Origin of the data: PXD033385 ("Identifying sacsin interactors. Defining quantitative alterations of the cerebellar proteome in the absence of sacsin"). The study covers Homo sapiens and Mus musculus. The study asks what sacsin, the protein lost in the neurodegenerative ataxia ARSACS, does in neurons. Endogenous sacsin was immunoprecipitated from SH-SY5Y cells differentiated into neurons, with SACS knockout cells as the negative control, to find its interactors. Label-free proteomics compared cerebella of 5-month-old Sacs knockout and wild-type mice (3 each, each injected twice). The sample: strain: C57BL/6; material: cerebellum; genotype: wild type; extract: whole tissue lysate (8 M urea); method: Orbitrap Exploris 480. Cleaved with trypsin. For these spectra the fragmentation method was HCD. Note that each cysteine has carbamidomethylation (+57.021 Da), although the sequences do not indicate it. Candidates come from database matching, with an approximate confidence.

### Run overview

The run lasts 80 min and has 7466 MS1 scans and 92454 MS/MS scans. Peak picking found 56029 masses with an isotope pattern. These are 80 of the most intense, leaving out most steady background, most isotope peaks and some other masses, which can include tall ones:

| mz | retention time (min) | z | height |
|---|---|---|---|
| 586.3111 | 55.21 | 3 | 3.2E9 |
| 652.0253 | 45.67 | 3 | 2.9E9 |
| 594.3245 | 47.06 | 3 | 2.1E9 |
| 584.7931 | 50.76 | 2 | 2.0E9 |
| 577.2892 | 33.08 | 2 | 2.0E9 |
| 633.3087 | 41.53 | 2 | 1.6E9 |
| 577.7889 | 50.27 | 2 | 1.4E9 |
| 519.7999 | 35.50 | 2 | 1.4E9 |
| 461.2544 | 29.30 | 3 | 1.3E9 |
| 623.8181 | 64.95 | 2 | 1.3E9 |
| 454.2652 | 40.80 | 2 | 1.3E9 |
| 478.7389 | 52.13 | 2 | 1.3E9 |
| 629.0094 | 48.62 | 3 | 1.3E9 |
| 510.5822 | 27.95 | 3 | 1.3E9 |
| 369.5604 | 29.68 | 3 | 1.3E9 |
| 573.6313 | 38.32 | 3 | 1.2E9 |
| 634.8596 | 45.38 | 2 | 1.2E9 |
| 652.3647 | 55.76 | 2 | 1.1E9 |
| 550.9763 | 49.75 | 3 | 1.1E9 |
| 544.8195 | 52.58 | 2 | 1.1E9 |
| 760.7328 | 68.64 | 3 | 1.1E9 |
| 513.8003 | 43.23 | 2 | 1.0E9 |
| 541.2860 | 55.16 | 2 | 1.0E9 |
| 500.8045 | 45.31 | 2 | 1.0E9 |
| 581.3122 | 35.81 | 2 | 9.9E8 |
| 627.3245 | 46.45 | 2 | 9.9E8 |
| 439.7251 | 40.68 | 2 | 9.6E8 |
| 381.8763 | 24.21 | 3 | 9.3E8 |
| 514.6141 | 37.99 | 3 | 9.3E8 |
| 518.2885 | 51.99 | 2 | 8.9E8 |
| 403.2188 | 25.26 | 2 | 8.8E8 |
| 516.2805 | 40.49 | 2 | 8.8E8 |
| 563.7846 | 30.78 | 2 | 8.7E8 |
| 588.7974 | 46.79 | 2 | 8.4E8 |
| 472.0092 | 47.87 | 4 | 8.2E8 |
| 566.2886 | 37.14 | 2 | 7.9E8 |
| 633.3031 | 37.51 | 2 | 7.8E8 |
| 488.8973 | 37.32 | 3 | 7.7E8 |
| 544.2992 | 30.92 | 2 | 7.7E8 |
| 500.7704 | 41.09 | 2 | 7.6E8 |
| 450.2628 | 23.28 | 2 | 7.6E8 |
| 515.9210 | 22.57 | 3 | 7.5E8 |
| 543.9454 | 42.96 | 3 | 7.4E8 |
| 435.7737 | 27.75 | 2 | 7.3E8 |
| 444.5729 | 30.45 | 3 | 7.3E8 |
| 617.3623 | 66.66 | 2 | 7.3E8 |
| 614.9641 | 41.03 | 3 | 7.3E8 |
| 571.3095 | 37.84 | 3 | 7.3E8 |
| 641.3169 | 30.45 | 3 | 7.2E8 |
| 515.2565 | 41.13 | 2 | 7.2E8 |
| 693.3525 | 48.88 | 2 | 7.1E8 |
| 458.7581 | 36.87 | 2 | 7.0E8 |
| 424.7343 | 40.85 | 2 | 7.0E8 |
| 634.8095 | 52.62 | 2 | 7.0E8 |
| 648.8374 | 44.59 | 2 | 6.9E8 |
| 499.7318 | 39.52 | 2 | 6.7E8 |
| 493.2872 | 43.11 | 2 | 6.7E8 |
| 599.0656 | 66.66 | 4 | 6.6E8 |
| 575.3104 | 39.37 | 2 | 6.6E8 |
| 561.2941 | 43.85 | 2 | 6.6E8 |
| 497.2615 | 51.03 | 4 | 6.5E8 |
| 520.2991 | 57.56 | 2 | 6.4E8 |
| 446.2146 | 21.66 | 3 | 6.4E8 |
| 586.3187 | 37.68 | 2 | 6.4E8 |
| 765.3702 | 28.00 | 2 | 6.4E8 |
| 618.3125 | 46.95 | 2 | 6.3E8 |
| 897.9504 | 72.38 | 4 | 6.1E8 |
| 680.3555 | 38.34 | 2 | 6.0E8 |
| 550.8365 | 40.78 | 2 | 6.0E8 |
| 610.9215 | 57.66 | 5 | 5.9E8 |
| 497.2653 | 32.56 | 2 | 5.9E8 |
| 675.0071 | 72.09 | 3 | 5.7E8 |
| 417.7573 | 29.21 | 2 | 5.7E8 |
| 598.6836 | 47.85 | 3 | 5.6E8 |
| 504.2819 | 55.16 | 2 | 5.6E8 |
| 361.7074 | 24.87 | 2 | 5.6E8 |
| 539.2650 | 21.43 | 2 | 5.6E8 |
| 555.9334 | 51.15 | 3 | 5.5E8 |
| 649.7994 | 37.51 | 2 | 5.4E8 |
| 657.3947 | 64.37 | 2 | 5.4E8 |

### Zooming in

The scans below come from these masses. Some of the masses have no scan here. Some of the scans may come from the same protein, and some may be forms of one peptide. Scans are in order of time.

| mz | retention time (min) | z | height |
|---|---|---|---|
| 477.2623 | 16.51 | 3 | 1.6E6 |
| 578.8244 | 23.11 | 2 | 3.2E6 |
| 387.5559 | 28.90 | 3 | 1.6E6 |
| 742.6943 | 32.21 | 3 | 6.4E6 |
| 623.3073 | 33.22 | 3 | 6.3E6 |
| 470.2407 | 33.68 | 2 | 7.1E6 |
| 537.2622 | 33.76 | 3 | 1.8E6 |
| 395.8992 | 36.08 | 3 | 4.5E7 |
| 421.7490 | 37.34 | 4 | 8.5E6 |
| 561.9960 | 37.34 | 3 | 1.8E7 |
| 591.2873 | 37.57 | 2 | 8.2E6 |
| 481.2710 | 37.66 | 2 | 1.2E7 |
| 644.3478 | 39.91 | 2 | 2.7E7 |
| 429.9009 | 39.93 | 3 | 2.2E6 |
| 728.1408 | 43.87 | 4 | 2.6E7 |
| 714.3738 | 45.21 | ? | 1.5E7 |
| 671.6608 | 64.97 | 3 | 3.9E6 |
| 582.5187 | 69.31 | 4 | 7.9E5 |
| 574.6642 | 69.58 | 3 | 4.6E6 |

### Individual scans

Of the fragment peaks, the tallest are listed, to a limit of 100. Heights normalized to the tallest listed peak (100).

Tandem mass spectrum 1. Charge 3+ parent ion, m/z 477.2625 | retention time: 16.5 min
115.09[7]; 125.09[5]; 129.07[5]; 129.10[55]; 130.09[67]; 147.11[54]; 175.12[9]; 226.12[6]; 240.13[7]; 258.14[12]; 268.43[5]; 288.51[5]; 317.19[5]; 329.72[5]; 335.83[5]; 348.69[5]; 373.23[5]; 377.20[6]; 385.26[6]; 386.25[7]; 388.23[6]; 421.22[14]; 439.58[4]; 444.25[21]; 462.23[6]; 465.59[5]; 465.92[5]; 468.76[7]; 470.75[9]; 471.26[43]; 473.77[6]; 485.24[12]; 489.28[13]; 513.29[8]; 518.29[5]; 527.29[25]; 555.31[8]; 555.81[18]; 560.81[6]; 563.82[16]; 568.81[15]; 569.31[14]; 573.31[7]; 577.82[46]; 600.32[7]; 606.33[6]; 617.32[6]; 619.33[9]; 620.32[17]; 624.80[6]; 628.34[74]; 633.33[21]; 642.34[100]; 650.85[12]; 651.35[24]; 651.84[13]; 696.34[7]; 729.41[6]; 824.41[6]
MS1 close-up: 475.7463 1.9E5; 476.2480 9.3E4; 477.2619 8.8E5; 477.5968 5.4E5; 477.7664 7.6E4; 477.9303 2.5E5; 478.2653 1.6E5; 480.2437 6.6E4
Ion assignments:
* 129.10 = y1-H2O
* 130.09 = y1-NH3
* 147.11 = y1
* 258.14 = y2-H2O
* 373.23 = y6^2+
* 377.20 = y3
* 421.22 = b7^2+
* 462.23 = b8-NH3^2+
* 470.75 = b8^2+
* 471.26 = precursor-H2O^3+
* 485.24 = b4
* 518.29 = b9-H2O^2+
* 527.29 = b9^2+
* 568.81 = b10-H2O^2+
* 569.31 = b10-NH3^2+
* 573.31 = y10^2+
* 577.82 = b10^2+
* 633.33 = b11-H2O^2+
* 642.34 = b11^2+
* 651.35 = y11^2+
* 824.41 = b7-NH3
Call: QRAEAERVLTEK
Assignment confidence: very strong, 99%

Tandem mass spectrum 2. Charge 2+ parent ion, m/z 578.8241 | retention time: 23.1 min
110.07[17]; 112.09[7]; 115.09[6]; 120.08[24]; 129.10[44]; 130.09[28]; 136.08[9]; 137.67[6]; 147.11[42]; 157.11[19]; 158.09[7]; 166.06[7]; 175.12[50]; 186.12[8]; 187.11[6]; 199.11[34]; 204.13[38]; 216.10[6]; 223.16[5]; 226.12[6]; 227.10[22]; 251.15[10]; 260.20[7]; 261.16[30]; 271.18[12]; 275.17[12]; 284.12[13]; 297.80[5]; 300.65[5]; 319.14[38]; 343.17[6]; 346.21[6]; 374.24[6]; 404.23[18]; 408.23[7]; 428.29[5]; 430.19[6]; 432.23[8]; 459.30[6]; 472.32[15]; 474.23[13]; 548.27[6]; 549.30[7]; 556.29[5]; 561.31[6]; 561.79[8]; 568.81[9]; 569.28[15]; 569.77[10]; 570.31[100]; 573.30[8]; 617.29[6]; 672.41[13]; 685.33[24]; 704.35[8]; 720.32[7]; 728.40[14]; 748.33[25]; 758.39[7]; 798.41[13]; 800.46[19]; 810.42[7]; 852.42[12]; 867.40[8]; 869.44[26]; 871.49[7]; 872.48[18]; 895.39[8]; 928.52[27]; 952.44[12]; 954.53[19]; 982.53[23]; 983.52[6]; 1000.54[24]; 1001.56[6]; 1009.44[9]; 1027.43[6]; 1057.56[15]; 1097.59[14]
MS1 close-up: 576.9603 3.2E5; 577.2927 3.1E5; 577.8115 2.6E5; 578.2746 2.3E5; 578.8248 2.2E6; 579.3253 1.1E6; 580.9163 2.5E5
Ion assignments:
* 112.09 = R-NH3 immonium
* 157.11 = y1-H2O
* 158.09 = y1-NH3
* 175.12 = y1
* 271.18 = y2-NH3
* 343.17 = b6^2+
* 472.32 = y4
* 556.29 = b5
* 570.31 = precursor-NH3^2+
* 685.33 = b6
* 798.41 = b7
* 852.42 = b8-NH3
* 869.44 = b8
* 872.48 = y8
* 954.53 = a9
* 982.53 = b9
* 983.52 = y9-NH3
* 1000.54 = y9
Call: RQAEAELALR
Assignment confidence: very strong, 99%

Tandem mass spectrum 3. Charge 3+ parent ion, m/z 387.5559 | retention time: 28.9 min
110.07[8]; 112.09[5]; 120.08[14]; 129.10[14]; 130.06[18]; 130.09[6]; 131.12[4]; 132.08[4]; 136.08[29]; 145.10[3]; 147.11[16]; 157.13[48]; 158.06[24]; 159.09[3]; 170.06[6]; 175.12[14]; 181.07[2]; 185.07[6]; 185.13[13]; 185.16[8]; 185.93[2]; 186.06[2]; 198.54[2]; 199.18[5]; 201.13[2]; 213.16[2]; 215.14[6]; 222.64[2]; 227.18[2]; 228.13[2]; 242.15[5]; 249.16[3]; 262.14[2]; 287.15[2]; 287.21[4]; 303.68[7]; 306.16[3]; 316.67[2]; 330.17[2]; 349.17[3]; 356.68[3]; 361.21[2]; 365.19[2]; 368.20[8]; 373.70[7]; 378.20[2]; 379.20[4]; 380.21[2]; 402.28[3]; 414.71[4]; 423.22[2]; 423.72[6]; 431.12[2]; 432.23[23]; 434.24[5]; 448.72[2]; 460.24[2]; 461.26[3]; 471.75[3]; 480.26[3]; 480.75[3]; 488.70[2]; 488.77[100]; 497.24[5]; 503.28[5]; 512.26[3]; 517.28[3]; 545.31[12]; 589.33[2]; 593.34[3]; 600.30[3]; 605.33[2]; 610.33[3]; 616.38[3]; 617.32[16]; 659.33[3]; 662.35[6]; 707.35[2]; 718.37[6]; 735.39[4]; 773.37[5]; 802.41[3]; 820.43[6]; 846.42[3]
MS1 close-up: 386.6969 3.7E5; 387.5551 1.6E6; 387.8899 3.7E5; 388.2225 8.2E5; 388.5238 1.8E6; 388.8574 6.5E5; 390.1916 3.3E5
Ion assignments:
* 112.09 = R-NH3 immonium
* 120.08 = F immonium
* 157.13 = a2
* 175.12 = y1
* 185.13 = b2
* 242.15 = LQ internal
* 303.68 = y4^2+
* 368.20 = y5^2+
* 423.22 = y6-H2O^2+
* 423.72 = y6-NH3^2+
* 432.23 = y6^2+
* 461.26 = y3-NH3
* 480.26 = y7-NH3^2+
* 488.77 = y7^2+
* 545.31 = y8^2+
* 589.33 = y4-NH3
* 718.37 = y5-NH3
* 735.39 = y5
* 846.42 = y6-NH3
Call: ALLQEQFRR
Assignment confidence: very strong, 99%

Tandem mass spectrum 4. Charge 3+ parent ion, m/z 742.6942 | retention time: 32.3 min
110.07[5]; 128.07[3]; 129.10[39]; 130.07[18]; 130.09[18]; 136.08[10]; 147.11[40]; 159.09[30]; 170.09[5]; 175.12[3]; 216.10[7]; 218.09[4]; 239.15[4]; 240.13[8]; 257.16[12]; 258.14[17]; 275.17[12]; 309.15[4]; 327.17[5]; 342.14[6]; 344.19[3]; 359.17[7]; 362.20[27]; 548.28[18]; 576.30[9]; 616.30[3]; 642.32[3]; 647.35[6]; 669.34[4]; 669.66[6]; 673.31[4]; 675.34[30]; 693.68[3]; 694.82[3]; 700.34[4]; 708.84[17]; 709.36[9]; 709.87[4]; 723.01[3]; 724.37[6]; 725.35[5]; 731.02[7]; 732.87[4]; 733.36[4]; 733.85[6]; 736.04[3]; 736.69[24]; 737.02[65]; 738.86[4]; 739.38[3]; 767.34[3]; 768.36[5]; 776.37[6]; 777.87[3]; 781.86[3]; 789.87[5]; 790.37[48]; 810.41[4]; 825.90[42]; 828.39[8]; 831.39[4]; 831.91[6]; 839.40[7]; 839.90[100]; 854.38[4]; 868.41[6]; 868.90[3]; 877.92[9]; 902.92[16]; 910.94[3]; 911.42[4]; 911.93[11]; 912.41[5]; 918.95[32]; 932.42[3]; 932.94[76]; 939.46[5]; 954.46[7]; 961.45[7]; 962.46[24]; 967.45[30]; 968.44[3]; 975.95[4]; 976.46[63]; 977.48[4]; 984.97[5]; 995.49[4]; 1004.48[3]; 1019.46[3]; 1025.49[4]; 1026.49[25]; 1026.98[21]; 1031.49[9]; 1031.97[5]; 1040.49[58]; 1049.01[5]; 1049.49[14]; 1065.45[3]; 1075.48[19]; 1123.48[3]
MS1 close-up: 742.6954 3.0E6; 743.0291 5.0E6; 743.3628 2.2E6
Ion assignments:
* 129.10 = y1-H2O
* 130.09 = y1-NH3
* 136.08 = Y immonium
* 147.11 = y1
* 159.09 = W immonium
* 216.10 = SQ internal
* 257.16 = y2-H2O
* 258.14 = y2-NH3
* 275.17 = y2
* 342.14 = b3-NH3
* 344.19 = y3-H2O
* 359.17 = b3
* 362.20 = y3
* 548.28 = y4
* 576.30 = y9^2+
* 616.30 = b11^2+
* 647.35 = y5
* 669.34 = y11^2+
* 673.31 = b12^2+
* 675.34 = y17^3+
* 708.84 = b13^2+
* 736.69 = precursor-H2O^3+
* 737.02 = precursor-NH3^3+
* 781.86 = b14-NH3^2+
* 790.37 = b14^2+
* 810.41 = y6
* 828.39 = y14^2+
* 831.39 = b15-NH3^2+
* 839.90 = b15^2+
* 877.92 = y15^2+
* 932.94 = b16^2+
* 967.45 = b17-H2O^2+
* 976.46 = b17^2+
* 977.48 = y8-H2O
* 995.49 = y8
* 1031.49 = b18-H2O^2+
* 1031.97 = b18-NH3^2+
* 1040.49 = b18^2+
* 1075.48 = b10
Call: SDRIVTCGADRNAYVWSQK
Assignment confidence: very strong, 99%

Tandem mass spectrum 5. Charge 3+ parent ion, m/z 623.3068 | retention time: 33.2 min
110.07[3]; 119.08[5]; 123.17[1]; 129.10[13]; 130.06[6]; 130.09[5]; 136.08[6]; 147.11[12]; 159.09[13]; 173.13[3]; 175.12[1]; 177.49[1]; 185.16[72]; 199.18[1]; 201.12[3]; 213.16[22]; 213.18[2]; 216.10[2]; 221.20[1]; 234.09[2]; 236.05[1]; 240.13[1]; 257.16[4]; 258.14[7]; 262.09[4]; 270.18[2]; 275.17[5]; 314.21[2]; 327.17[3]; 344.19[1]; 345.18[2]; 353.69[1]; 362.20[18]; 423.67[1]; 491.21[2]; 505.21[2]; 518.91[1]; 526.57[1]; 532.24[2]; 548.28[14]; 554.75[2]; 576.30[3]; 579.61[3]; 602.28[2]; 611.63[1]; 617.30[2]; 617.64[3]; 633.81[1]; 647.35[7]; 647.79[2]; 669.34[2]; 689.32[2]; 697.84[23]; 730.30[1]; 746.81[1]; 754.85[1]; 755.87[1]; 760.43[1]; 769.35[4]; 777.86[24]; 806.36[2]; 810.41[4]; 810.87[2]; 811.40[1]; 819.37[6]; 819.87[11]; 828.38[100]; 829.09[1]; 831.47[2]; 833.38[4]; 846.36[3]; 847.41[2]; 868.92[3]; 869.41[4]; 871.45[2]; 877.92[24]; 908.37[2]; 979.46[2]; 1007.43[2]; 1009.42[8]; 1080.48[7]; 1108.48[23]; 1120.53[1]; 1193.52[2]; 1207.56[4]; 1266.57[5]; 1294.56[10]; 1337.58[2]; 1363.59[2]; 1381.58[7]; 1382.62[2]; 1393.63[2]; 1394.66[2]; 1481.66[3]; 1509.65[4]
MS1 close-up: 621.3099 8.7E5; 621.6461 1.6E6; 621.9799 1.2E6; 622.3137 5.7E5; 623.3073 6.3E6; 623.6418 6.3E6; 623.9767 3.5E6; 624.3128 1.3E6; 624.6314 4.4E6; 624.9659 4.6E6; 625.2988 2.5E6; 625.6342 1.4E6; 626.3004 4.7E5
Relative to scan 4, this peptide measures about 358.16 Da lighter. Shared peaks include scan 4's y3, y4, y5, y6, y9^2+, y11^2+, y14^2+ and y15^2+.
Ion assignments:
* 129.10 = y1-H2O
* 130.09 = y1-NH3
* 136.08 = Y immonium
* 147.11 = y1
* 159.09 = W immonium
* 173.13 = VT-CO internal
* 185.16 = a2
* 201.12 = VT internal
* 213.16 = b2
* 216.10 = SQ internal
* 234.09 = TC-CO internal
* 257.16 = y2-H2O
* 258.14 = y2-NH3
* 262.09 = TC internal
* 275.17 = y2
* 314.21 = b3
* 344.19 = y3-H2O
* 345.18 = y3-NH3
* 362.20 = y3
* 518.91 = y13^3+
* 548.28 = y4
* 576.30 = y9^2+
* 602.28 = b11-H2O^2+
* 617.30 = precursor-H2O^3+
* 617.64 = precursor-H2O^3+ M+1
* 633.81 = y10^2+
* 647.35 = y5
* 669.34 = y11^2+
* 689.32 = y12-NH3^2+
* 697.84 = y12^2+
* 769.35 = y13-NH3^2+
* 777.86 = y13^2+
* 810.41 = y6
* 819.37 = y14-H2O^2+
* 819.87 = y14-NH3^2+
* 828.38 = y14^2+
* 868.92 = y15-H2O^2+
* 869.41 = y15-NH3^2+
* 877.92 = y15^2+
Call: IVTCGADRNAYVWSQK
Assignment confidence: very strong, 99%

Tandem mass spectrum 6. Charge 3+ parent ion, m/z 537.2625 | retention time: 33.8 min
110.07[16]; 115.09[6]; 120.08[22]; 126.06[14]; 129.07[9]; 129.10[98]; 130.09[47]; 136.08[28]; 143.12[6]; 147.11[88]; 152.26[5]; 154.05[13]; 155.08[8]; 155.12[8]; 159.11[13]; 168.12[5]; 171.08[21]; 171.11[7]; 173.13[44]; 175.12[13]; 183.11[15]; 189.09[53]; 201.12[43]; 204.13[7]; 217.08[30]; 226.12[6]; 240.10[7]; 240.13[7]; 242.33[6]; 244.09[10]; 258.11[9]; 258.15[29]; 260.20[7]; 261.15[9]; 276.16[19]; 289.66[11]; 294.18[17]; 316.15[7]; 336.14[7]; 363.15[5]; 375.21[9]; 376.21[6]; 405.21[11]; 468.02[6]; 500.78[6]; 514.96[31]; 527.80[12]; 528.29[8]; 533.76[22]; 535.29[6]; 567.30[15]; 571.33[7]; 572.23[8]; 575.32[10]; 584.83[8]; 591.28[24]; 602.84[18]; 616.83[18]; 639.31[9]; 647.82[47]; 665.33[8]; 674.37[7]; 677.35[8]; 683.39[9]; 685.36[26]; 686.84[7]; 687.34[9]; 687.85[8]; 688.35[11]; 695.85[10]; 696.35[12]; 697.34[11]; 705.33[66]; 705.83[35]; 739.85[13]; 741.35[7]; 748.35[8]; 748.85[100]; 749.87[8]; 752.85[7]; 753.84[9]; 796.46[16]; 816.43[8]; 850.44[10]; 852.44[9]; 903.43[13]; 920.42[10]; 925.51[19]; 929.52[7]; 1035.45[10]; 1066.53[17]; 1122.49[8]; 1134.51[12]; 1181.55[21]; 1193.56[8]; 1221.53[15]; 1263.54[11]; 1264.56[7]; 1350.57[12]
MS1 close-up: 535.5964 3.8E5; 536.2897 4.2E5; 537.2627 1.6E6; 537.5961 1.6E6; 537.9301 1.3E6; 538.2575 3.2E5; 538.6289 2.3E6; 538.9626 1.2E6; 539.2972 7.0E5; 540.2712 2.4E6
Ion assignments:
* 129.10 = y1-H2O
* 130.09 = y1-NH3
* 147.11 = y1
* 173.13 = a2
* 183.11 = b2-H2O
* 201.12 = b2
* 258.15 = y2-H2O
* 276.16 = y2
* 316.15 = b3
* 533.76 = y9^2+
* 591.28 = y10^2+
* 647.82 = y11^2+
* 705.33 = y12^2+
* 739.85 = y13-H2O^2+
* 748.85 = y13^2+
* 850.44 = y7
* 1181.55 = y10
Call: LSDLDSETRSMVEK
Assignment confidence: very strong, 99%

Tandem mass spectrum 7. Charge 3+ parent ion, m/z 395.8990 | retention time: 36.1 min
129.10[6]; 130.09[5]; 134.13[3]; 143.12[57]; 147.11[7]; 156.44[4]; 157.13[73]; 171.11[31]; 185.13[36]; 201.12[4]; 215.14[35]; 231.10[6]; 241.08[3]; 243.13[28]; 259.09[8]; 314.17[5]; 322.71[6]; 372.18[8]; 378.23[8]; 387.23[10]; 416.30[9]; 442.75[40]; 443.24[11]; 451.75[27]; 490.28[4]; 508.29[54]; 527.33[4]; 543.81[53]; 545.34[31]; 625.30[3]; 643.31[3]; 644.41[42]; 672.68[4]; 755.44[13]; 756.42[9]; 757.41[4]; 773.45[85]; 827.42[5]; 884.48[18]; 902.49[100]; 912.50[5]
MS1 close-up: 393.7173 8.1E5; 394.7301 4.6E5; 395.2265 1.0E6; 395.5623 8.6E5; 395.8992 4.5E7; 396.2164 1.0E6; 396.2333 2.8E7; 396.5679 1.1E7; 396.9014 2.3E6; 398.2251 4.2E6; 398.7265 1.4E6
Ion assignments:
* 129.10 = y1-H2O
* 130.09 = y1-NH3
* 143.12 = a2
* 147.11 = y1
* 157.13 = AL-CO internal
* 171.11 = b2
* 185.13 = AL internal
* 215.14 = LE-CO internal
* 231.10 = EE-CO internal
* 241.08 = EE-H2O internal
* 243.13 = LE internal
* 259.09 = EE internal
* 314.17 = ALE internal
* 322.71 = y5^2+
* 372.18 = LEE internal
* 378.23 = y6-H2O^2+
* 387.23 = y6^2+
* 416.30 = y3
* 442.75 = y7-H2O^2+
* 443.24 = y7-NH3^2+
* 451.75 = y7^2+
* 508.29 = y8^2+
* 527.33 = y4-H2O
* 543.81 = y9^2+
* 545.34 = y4
* 644.41 = y5
* 755.44 = y6-H2O
* 773.45 = y6
* 884.48 = y7-H2O
* 902.49 = y7
Call: VALEEVERLK
Assignment confidence: very strong, 99%

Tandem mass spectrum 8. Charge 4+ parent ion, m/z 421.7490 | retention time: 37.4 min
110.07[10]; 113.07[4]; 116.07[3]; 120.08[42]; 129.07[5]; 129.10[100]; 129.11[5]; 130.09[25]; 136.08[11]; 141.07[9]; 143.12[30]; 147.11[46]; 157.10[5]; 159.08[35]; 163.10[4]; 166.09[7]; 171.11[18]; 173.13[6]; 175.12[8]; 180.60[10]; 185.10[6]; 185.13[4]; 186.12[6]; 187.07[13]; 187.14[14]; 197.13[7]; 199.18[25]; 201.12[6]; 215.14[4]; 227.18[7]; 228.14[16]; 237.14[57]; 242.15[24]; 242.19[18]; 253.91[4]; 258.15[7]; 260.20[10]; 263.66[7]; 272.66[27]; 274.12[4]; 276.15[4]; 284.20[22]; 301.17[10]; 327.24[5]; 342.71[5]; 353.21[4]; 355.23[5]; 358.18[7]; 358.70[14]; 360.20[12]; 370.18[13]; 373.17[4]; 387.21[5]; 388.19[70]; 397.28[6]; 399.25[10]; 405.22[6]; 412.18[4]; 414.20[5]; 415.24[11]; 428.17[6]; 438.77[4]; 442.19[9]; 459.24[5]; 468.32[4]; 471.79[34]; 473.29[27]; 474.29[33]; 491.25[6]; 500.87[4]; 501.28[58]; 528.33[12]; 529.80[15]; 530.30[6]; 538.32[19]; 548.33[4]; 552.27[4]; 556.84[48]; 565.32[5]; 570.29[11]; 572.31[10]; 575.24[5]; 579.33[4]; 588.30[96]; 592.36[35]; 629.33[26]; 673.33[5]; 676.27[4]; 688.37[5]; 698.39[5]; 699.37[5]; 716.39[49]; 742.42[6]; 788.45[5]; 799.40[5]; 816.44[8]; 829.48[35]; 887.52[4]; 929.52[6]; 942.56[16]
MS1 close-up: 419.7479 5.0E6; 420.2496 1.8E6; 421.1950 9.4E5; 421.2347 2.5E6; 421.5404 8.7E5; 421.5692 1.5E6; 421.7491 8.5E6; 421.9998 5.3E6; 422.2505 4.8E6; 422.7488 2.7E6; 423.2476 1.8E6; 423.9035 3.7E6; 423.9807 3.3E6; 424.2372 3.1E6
Ion assignments:
* 129.07 = AG internal
* 129.10 = y1-H2O
* 129.11 = R immonium
* 130.09 = y1-NH3
* 143.12 = GL-CO internal
* 147.11 = y1
* 171.11 = GL internal
* 173.13 = SI-CO internal
* 185.13 = IA internal
* 199.18 = LL-CO internal
* 201.12 = SI internal
* 227.18 = LL internal
* 242.15 = IAG internal
* 242.19 = LK internal
* 258.15 = y2-H2O
* 276.15 = y2
* 284.20 = GLL internal
* 355.23 = IAGL internal
* 358.70 = y6^2+
* 360.20 = a4
* 370.18 = b4-H2O
* 373.17 = y3-NH3
* 388.19 = b4
* 397.28 = GLLL internal
* 415.24 = y7^2+
* 442.19 = PTNE internal
* 471.79 = y8^2+
* 491.25 = y4
* 501.28 = b5
* 528.33 = y9^2+
* 548.33 = y10-NH3^2+
* 556.84 = y10^2+
* 570.29 = y5-H2O
* 572.31 = b6
* 588.30 = y5
* 592.36 = y11^2+
* 629.33 = b7
* 698.39 = y6-H2O
* 699.37 = y6-NH3
* 716.39 = y6
* 742.42 = b8
* 829.48 = y7
* 942.56 = y8
Call: GRSSIAGLLLKPTNEK
Assignment confidence: very strong, 99%

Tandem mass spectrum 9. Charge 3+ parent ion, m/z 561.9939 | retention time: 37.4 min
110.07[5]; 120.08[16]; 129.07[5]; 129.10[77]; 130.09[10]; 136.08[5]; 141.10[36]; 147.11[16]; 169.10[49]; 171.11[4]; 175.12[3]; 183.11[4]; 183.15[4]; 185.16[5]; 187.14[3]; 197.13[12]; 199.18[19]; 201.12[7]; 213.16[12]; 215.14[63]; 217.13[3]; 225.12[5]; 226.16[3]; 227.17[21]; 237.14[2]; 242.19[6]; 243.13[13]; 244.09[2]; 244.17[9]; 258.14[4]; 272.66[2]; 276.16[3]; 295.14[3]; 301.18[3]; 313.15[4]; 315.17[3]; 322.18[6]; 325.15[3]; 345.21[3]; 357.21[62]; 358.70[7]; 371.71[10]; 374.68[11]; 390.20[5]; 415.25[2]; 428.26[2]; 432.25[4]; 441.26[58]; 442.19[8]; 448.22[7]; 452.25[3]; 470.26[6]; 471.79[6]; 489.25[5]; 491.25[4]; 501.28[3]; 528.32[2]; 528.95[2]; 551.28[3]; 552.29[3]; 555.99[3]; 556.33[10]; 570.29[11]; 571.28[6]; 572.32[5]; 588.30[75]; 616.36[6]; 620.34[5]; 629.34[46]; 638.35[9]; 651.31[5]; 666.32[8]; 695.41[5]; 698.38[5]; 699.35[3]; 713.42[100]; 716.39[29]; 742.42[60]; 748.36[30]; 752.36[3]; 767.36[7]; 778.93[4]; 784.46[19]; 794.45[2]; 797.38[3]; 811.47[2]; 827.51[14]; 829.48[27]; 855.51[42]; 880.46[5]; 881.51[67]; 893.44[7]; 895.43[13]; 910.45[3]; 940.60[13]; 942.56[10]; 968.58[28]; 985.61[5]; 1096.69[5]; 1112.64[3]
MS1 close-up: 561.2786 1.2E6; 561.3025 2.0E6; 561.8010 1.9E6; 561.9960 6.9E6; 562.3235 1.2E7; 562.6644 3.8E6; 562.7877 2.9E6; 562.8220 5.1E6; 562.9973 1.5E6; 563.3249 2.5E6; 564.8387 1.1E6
The same neutral mass as scan 8, in a different charge state and at about the same time. Recurring here: that scan's y5, y6, y6^2+, y7, y7^2+, y8, y8^2+ and y9^2+.
Ion assignments:
* 129.10 = y1-H2O
* 130.09 = y1-NH3
* 147.11 = y1
* 258.14 = y2-H2O
* 276.16 = y2
* 295.14 = PTN-H2O internal
* 313.15 = PTN internal
* 315.17 = b7^2+
* 358.70 = y6^2+
* 371.71 = b8^2+
* 390.20 = y3
* 415.25 = y7^2+
* 428.26 = b9^2+
* 442.19 = PTNE internal
* 471.79 = y8^2+
* 491.25 = y4
* 501.28 = b5
* 528.32 = y9^2+
* 555.99 = precursor-H2O^3+
* 556.33 = precursor-NH3^3+
* 570.29 = y5-H2O
* 571.28 = y5-NH3
* 572.32 = b6
* 588.30 = y5
* 629.34 = b7
* 698.38 = y6-H2O
* 716.39 = y6
* 742.42 = b8
* 811.47 = y7-H2O
* 827.51 = a9
* 829.48 = y7
* 855.51 = b9
* 940.60 = a10
* 942.56 = y8
* 968.58 = b10
* 1096.69 = b11
Call: GRSSIAGLLLKPTNEK
Assignment confidence: very strong, 99%
Further peaks fit a co-eluting peptide: EIPAPSALTPK/2 at m/z 562.32, with b2 243.13, y2 244.17, y3 345.21, y7 713.42, y8 784.46, y9 881.51

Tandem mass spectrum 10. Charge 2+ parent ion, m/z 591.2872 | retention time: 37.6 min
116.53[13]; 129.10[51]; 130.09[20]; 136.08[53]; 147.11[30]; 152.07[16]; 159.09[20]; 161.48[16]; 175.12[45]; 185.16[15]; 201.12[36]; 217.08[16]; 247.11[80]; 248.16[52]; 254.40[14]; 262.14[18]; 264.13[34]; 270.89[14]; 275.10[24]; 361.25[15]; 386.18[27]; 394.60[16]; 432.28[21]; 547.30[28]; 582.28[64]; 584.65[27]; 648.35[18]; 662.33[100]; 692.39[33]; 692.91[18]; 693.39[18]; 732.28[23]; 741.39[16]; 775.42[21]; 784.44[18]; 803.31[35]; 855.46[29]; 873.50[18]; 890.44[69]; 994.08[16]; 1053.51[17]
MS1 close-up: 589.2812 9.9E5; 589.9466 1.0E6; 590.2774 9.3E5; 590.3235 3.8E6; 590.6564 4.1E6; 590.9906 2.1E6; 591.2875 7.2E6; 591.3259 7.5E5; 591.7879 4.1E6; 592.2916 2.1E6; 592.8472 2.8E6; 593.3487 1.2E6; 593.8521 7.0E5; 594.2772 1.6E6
Ion assignments:
* 129.10 = y1-H2O
* 130.09 = y1-NH3
* 136.08 = Y immonium
* 147.11 = y1
* 248.16 = y2
* 264.13 = a2
* 275.10 = b2-NH3
* 361.25 = y3
* 432.28 = y4
* 547.30 = y5
* 582.28 = precursor-H2O^2+
* 662.33 = y6
* 732.28 = b6-H2O
* 775.42 = y7
* 803.31 = b7-H2O
* 890.44 = y8
* 1053.51 = y9
Call: QYDIDDAITK
Assignment confidence: very strong, 99%

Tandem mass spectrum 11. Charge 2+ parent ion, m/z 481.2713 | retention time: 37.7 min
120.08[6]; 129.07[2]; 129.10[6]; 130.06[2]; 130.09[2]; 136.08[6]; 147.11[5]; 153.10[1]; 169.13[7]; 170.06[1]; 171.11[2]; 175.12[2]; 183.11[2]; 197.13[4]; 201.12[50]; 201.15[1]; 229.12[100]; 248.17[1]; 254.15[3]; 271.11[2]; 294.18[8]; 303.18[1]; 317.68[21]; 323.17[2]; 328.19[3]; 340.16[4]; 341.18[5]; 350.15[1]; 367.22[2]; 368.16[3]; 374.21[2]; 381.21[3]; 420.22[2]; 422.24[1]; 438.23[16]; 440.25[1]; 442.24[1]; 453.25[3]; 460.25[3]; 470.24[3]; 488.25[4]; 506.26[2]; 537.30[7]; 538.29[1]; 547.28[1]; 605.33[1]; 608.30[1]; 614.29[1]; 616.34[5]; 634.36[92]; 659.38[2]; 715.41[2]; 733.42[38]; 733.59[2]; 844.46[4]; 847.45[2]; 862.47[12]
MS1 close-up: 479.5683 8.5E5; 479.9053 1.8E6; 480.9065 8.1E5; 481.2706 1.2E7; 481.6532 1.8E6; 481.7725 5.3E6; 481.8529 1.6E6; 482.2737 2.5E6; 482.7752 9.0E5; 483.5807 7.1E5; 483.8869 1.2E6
Ion assignments:
* 120.08 = F immonium
* 129.10 = y1-H2O
* 130.09 = y1-NH3
* 147.11 = y1
* 169.13 = VP-CO internal
* 197.13 = VP internal
* 201.12 = a2
* 229.12 = b2
* 254.15 = PVG internal
* 294.18 = y2
* 317.68 = y6^2+
* 328.19 = b3
* 341.18 = PVGS internal
* 367.22 = y7^2+
* 381.21 = y3
* 420.22 = y4-H2O
* 438.23 = y4
* 488.25 = PVGSF internal
* 537.30 = y5
* 616.34 = y6-H2O
* 634.36 = y6
* 715.41 = y7-H2O
* 733.42 = y7
* 844.46 = y8-H2O
* 862.47 = y8
Call: VEVPVGSFK
Assignment confidence: very strong, 99%

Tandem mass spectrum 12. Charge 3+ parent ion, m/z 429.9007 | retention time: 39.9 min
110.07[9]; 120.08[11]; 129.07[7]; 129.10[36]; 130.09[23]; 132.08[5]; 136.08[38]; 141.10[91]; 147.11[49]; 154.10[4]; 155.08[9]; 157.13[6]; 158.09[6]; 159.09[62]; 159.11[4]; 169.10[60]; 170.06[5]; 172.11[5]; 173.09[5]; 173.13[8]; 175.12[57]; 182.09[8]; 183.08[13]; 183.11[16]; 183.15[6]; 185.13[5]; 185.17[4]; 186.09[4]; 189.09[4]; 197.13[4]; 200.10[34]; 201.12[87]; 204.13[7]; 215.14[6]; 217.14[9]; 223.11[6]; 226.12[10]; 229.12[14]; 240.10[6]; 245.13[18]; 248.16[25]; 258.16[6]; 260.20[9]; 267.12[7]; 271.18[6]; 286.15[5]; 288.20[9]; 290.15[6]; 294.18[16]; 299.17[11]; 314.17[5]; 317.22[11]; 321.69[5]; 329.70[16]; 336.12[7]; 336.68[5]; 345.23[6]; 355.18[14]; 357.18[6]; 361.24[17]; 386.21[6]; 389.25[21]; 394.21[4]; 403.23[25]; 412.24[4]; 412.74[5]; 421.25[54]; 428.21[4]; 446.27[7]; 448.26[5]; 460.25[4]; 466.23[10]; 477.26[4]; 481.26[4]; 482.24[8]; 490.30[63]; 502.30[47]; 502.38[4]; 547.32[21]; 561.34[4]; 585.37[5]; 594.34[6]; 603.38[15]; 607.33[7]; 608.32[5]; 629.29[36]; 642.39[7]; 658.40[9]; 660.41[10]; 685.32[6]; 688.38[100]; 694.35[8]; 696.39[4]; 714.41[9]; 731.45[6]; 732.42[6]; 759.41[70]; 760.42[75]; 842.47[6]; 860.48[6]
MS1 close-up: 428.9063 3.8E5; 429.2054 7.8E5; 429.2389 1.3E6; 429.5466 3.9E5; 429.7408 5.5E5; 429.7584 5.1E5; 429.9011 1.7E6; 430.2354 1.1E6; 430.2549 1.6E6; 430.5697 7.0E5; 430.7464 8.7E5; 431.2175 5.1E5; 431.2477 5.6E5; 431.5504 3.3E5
Ion assignments:
* 158.09 = y1-NH3
* 172.11 = a2
* 175.12 = y1
* 182.09 = b2-H2O
* 183.08 = b2-NH3
* 200.10 = b2
* 271.18 = a3
* 288.20 = y2
* 299.17 = b3
* 389.25 = y3
* 428.21 = b4
* 490.30 = y4
* 585.37 = y5-H2O
* 603.38 = y5
* 685.32 = b6
* 714.41 = y6-H2O
* 732.42 = y6
* 842.47 = y7-H2O
* 860.48 = y7
Call: AQVEQELTTLR
Assignment confidence: very strong, 99%

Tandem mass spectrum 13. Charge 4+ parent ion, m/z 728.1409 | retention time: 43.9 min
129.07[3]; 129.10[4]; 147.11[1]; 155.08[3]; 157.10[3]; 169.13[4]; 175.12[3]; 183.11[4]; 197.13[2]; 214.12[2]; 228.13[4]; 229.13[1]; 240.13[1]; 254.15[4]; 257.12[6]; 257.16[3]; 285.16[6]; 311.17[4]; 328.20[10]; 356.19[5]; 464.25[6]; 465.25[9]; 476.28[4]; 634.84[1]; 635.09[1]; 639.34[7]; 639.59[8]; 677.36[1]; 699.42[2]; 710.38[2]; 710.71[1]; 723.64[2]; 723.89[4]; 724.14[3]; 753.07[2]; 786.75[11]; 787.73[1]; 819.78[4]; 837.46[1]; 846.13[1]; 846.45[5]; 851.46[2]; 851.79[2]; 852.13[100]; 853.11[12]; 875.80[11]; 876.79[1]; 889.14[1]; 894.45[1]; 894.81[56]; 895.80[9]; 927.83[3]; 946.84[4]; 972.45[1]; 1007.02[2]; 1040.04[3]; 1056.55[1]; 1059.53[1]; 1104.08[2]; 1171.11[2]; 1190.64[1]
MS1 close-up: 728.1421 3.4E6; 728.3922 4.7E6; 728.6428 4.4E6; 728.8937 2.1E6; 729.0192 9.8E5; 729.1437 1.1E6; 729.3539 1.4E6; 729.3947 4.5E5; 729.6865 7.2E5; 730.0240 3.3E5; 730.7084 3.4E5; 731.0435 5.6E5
Ion assignments:
* 129.07 = b2
* 129.10 = GV-CO internal
* 157.10 = GV internal
* 169.13 = PV-CO internal
* 175.12 = y1
* 197.13 = PV internal
* 214.12 = GVG internal
* 228.13 = b3
* 257.16 = a4
* 285.16 = b4
* 328.20 = a5
* 356.19 = b5
* 476.28 = y4
* 677.36 = y17^3+
* 710.38 = y18^3+
* 723.64 = precursor-H2O^4+
* 723.89 = precursor-NH3^4+
* 724.14 = precursor-NH3^4+ M+1
* 753.07 = y19^3+
* 786.75 = y20^3+
* 819.78 = y21^3+
* 852.13 = y22^3+
* 875.80 = y23^3+
* 894.81 = y24^3+
* 927.83 = y25^3+
* 946.84 = y26^3+
* 1007.02 = y17-NH3^2+
* 1056.55 = y18-NH3^2+
* 1059.53 = y9
* 1171.11 = y20-NH3^2+
Call: AGVGAPVTQVTLQSTQRRPELEDSTLR
Assignment confidence: very strong, 99%

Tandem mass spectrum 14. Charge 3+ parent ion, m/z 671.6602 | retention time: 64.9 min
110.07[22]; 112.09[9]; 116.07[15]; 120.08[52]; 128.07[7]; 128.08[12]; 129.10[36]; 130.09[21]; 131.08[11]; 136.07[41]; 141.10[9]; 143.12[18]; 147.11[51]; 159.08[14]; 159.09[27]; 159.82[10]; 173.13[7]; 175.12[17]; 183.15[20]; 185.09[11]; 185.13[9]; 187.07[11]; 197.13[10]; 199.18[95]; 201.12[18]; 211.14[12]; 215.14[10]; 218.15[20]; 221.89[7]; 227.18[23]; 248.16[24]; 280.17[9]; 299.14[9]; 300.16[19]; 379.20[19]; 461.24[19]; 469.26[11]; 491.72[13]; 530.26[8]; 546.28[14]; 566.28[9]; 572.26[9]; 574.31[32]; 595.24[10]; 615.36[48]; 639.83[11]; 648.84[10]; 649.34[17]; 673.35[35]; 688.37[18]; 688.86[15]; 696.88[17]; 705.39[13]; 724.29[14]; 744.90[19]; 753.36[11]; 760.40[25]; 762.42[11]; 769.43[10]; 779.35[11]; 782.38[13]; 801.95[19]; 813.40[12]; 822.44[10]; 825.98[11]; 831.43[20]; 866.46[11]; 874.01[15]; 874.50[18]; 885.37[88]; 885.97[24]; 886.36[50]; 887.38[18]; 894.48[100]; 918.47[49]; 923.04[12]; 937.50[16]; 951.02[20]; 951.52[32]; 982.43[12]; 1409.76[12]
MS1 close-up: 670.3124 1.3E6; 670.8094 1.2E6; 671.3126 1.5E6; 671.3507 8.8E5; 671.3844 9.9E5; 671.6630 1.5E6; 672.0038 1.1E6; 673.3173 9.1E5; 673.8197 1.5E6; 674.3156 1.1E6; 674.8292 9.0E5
Ion assignments:
* 112.09 = R-NH3 immonium
* 129.10 = y1-H2O
* 130.09 = y1-NH3
* 136.07 = Y immonium
* 147.11 = y1
* 159.09 = W immonium
* 201.12 = y2-NH3
* 218.15 = y2
* 299.14 = a2
* 461.24 = y4
* 491.72 = b8^2+
* 574.31 = y5
* 595.24 = b4-NH3
* 648.84 = y12-H2O^2+
* 649.34 = y12-NH3^2+
* 760.40 = y6
* 831.43 = y7
* 885.37 = b7
* 918.47 = y8
* 982.43 = b8
Call: YYRESADPLSAWLQDAK
Assignment confidence: very strong, 99%

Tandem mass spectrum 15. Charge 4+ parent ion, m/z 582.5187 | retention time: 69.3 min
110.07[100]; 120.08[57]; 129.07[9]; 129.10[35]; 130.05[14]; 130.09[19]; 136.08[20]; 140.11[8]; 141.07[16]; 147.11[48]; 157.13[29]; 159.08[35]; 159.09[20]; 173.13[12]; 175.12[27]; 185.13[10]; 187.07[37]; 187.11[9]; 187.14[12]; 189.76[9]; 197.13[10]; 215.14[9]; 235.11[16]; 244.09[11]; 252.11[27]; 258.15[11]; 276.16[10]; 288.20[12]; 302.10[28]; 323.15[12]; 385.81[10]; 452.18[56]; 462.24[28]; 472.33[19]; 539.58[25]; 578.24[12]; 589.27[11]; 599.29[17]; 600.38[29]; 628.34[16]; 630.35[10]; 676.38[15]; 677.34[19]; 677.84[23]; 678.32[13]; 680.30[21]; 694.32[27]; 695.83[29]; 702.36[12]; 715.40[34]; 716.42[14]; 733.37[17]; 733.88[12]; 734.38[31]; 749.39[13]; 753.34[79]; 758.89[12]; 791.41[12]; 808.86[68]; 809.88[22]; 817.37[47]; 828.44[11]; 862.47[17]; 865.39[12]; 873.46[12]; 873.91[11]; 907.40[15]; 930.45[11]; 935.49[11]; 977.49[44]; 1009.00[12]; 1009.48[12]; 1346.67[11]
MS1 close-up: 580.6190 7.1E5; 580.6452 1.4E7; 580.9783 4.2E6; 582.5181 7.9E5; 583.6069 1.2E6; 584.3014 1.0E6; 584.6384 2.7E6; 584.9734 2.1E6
Ion assignments:
* 110.07 = H immonium
* 120.08 = F immonium
* 129.10 = y1-H2O
* 130.09 = y1-NH3
* 147.11 = y1
* 159.09 = W immonium
* 244.09 = QD internal
* 252.11 = b2
* 258.15 = y2-H2O
* 276.16 = y2
* 323.15 = b3
* 452.18 = b4
* 462.24 = y3
* 599.29 = y4
* 694.32 = b6
* 695.83 = y10^2+
* 753.34 = y11^2+
* 808.86 = y12-NH3^2+
* 817.37 = y12^2+
* 865.39 = y13-NH3^2+
* 873.91 = y13^2+
Call: HNAEELQDFMRDLEHWEK
Assignment confidence: very strong, 99%

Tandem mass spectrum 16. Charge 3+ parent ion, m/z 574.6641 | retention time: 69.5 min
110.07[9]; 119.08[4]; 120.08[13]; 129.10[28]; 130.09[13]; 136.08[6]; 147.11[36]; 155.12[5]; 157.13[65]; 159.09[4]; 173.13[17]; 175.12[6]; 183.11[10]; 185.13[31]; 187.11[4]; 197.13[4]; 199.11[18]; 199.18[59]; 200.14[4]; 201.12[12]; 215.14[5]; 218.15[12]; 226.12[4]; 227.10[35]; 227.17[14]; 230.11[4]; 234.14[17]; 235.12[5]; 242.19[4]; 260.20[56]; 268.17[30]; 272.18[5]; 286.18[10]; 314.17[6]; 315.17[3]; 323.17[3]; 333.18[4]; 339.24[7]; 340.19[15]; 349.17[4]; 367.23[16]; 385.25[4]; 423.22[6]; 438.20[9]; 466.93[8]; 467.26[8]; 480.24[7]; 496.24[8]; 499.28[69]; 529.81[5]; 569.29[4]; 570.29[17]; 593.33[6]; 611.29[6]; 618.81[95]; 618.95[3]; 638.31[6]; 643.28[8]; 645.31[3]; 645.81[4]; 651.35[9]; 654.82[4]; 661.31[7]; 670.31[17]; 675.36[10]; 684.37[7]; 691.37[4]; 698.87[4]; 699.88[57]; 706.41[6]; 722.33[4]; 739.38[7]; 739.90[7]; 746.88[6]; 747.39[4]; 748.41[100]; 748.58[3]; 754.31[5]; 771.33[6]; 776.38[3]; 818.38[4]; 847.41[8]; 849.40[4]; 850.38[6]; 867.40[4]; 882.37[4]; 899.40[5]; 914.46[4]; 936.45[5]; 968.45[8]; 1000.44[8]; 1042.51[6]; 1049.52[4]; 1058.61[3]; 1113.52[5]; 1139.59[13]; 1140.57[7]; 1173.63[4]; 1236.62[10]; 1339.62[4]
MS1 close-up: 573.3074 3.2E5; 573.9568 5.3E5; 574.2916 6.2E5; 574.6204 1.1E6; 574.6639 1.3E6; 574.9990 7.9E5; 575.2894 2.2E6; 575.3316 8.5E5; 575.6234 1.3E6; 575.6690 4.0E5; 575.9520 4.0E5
Ion assignments:
* 129.10 = y1-H2O
* 130.09 = y1-NH3
* 147.11 = y1
* 199.18 = a2
* 227.17 = b2
* 242.19 = y2-H2O
* 260.20 = y2
* 323.17 = PPQ internal
* 438.20 = PPQD internal
* 466.93 = y12^3+
* 467.26 = y12^3+ M+1
* 499.28 = y13^3+
* 529.81 = y9^2+
* 651.35 = y11^2+
* 691.37 = y12-NH3^2+
* 699.88 = y12^2+
* 739.90 = y13-NH3^2+
* 748.41 = y13^2+
* 1173.63 = y10
Call: LIPPQDILRDVSDLK
Assignment confidence: very strong, 99%
Further peaks fit a co-eluting peptide: ALTVPELTQQM[+15.9949]FDSK/3 at m/z 575.29, with b2 185.13, y2 234.14, b3 286.18, y3 349.17, y4 496.24, y6 771.33, y7 899.40, y8 1000.44, y9 1113.52, y11 1339.62

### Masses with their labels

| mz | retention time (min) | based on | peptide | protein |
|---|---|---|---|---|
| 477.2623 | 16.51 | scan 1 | QRAEAERVLTEK | Plec |
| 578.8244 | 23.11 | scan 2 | RQAEAELALR | Plec |
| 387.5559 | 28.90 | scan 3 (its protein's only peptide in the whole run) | ALLQEQFRR | Abcf3 (rests on one peptide) |
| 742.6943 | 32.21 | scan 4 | SDRIVTCGADRNAYVWSQK | Arpc1a |
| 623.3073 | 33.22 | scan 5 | IVTCGADRNAYVWSQK | Arpc1a |
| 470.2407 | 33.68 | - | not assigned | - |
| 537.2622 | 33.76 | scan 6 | LSDLDSETRSMVEK | Nudc |
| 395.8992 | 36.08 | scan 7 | VALEEVERLK | Plec |
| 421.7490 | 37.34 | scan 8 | GRSSIAGLLLKPTNEK | Plec |
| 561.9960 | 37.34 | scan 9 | GRSSIAGLLLKPTNEK | Plec |
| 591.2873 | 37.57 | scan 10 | QYDIDDAITK | Plec |
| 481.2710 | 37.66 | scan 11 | VEVPVGSFK | Plec |
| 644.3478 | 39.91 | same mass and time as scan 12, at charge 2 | AQVEQELTTLR | Plec |
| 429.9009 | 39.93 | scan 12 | AQVEQELTTLR | Plec |
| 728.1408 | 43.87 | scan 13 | AGVGAPVTQVTLQSTQRRPELEDSTLR | Plec |
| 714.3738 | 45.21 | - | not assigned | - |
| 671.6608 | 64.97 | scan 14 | YYRESADPLSAWLQDAK | Plec |
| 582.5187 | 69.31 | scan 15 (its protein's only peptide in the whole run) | HNAEELQDFMRDLEHWEK | Rpap3 (rests on one peptide) |
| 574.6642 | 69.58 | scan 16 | LIPPQDILRDVSDLK | Exoc4 |

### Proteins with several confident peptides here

- Scans 1, 2, 7, 8, 9, 10, 11, 12, 13 and 14: 9 peptides of Plectin (Plec, Q9QXS1). These scans cover residues 642-668, 1356-1372, 1656-1665, 1972-1983, 2151-2160, 2327-2337, 2838-2853, 3383-3391 and 4346-4355 of its 4691 residues.
- Scans 4 and 5: 2 peptides of Actin-related protein 2/3 complex subunit 1A (Arpc1a, Q9R0Q6). These scans cover residues 64-82 of its 370 residues.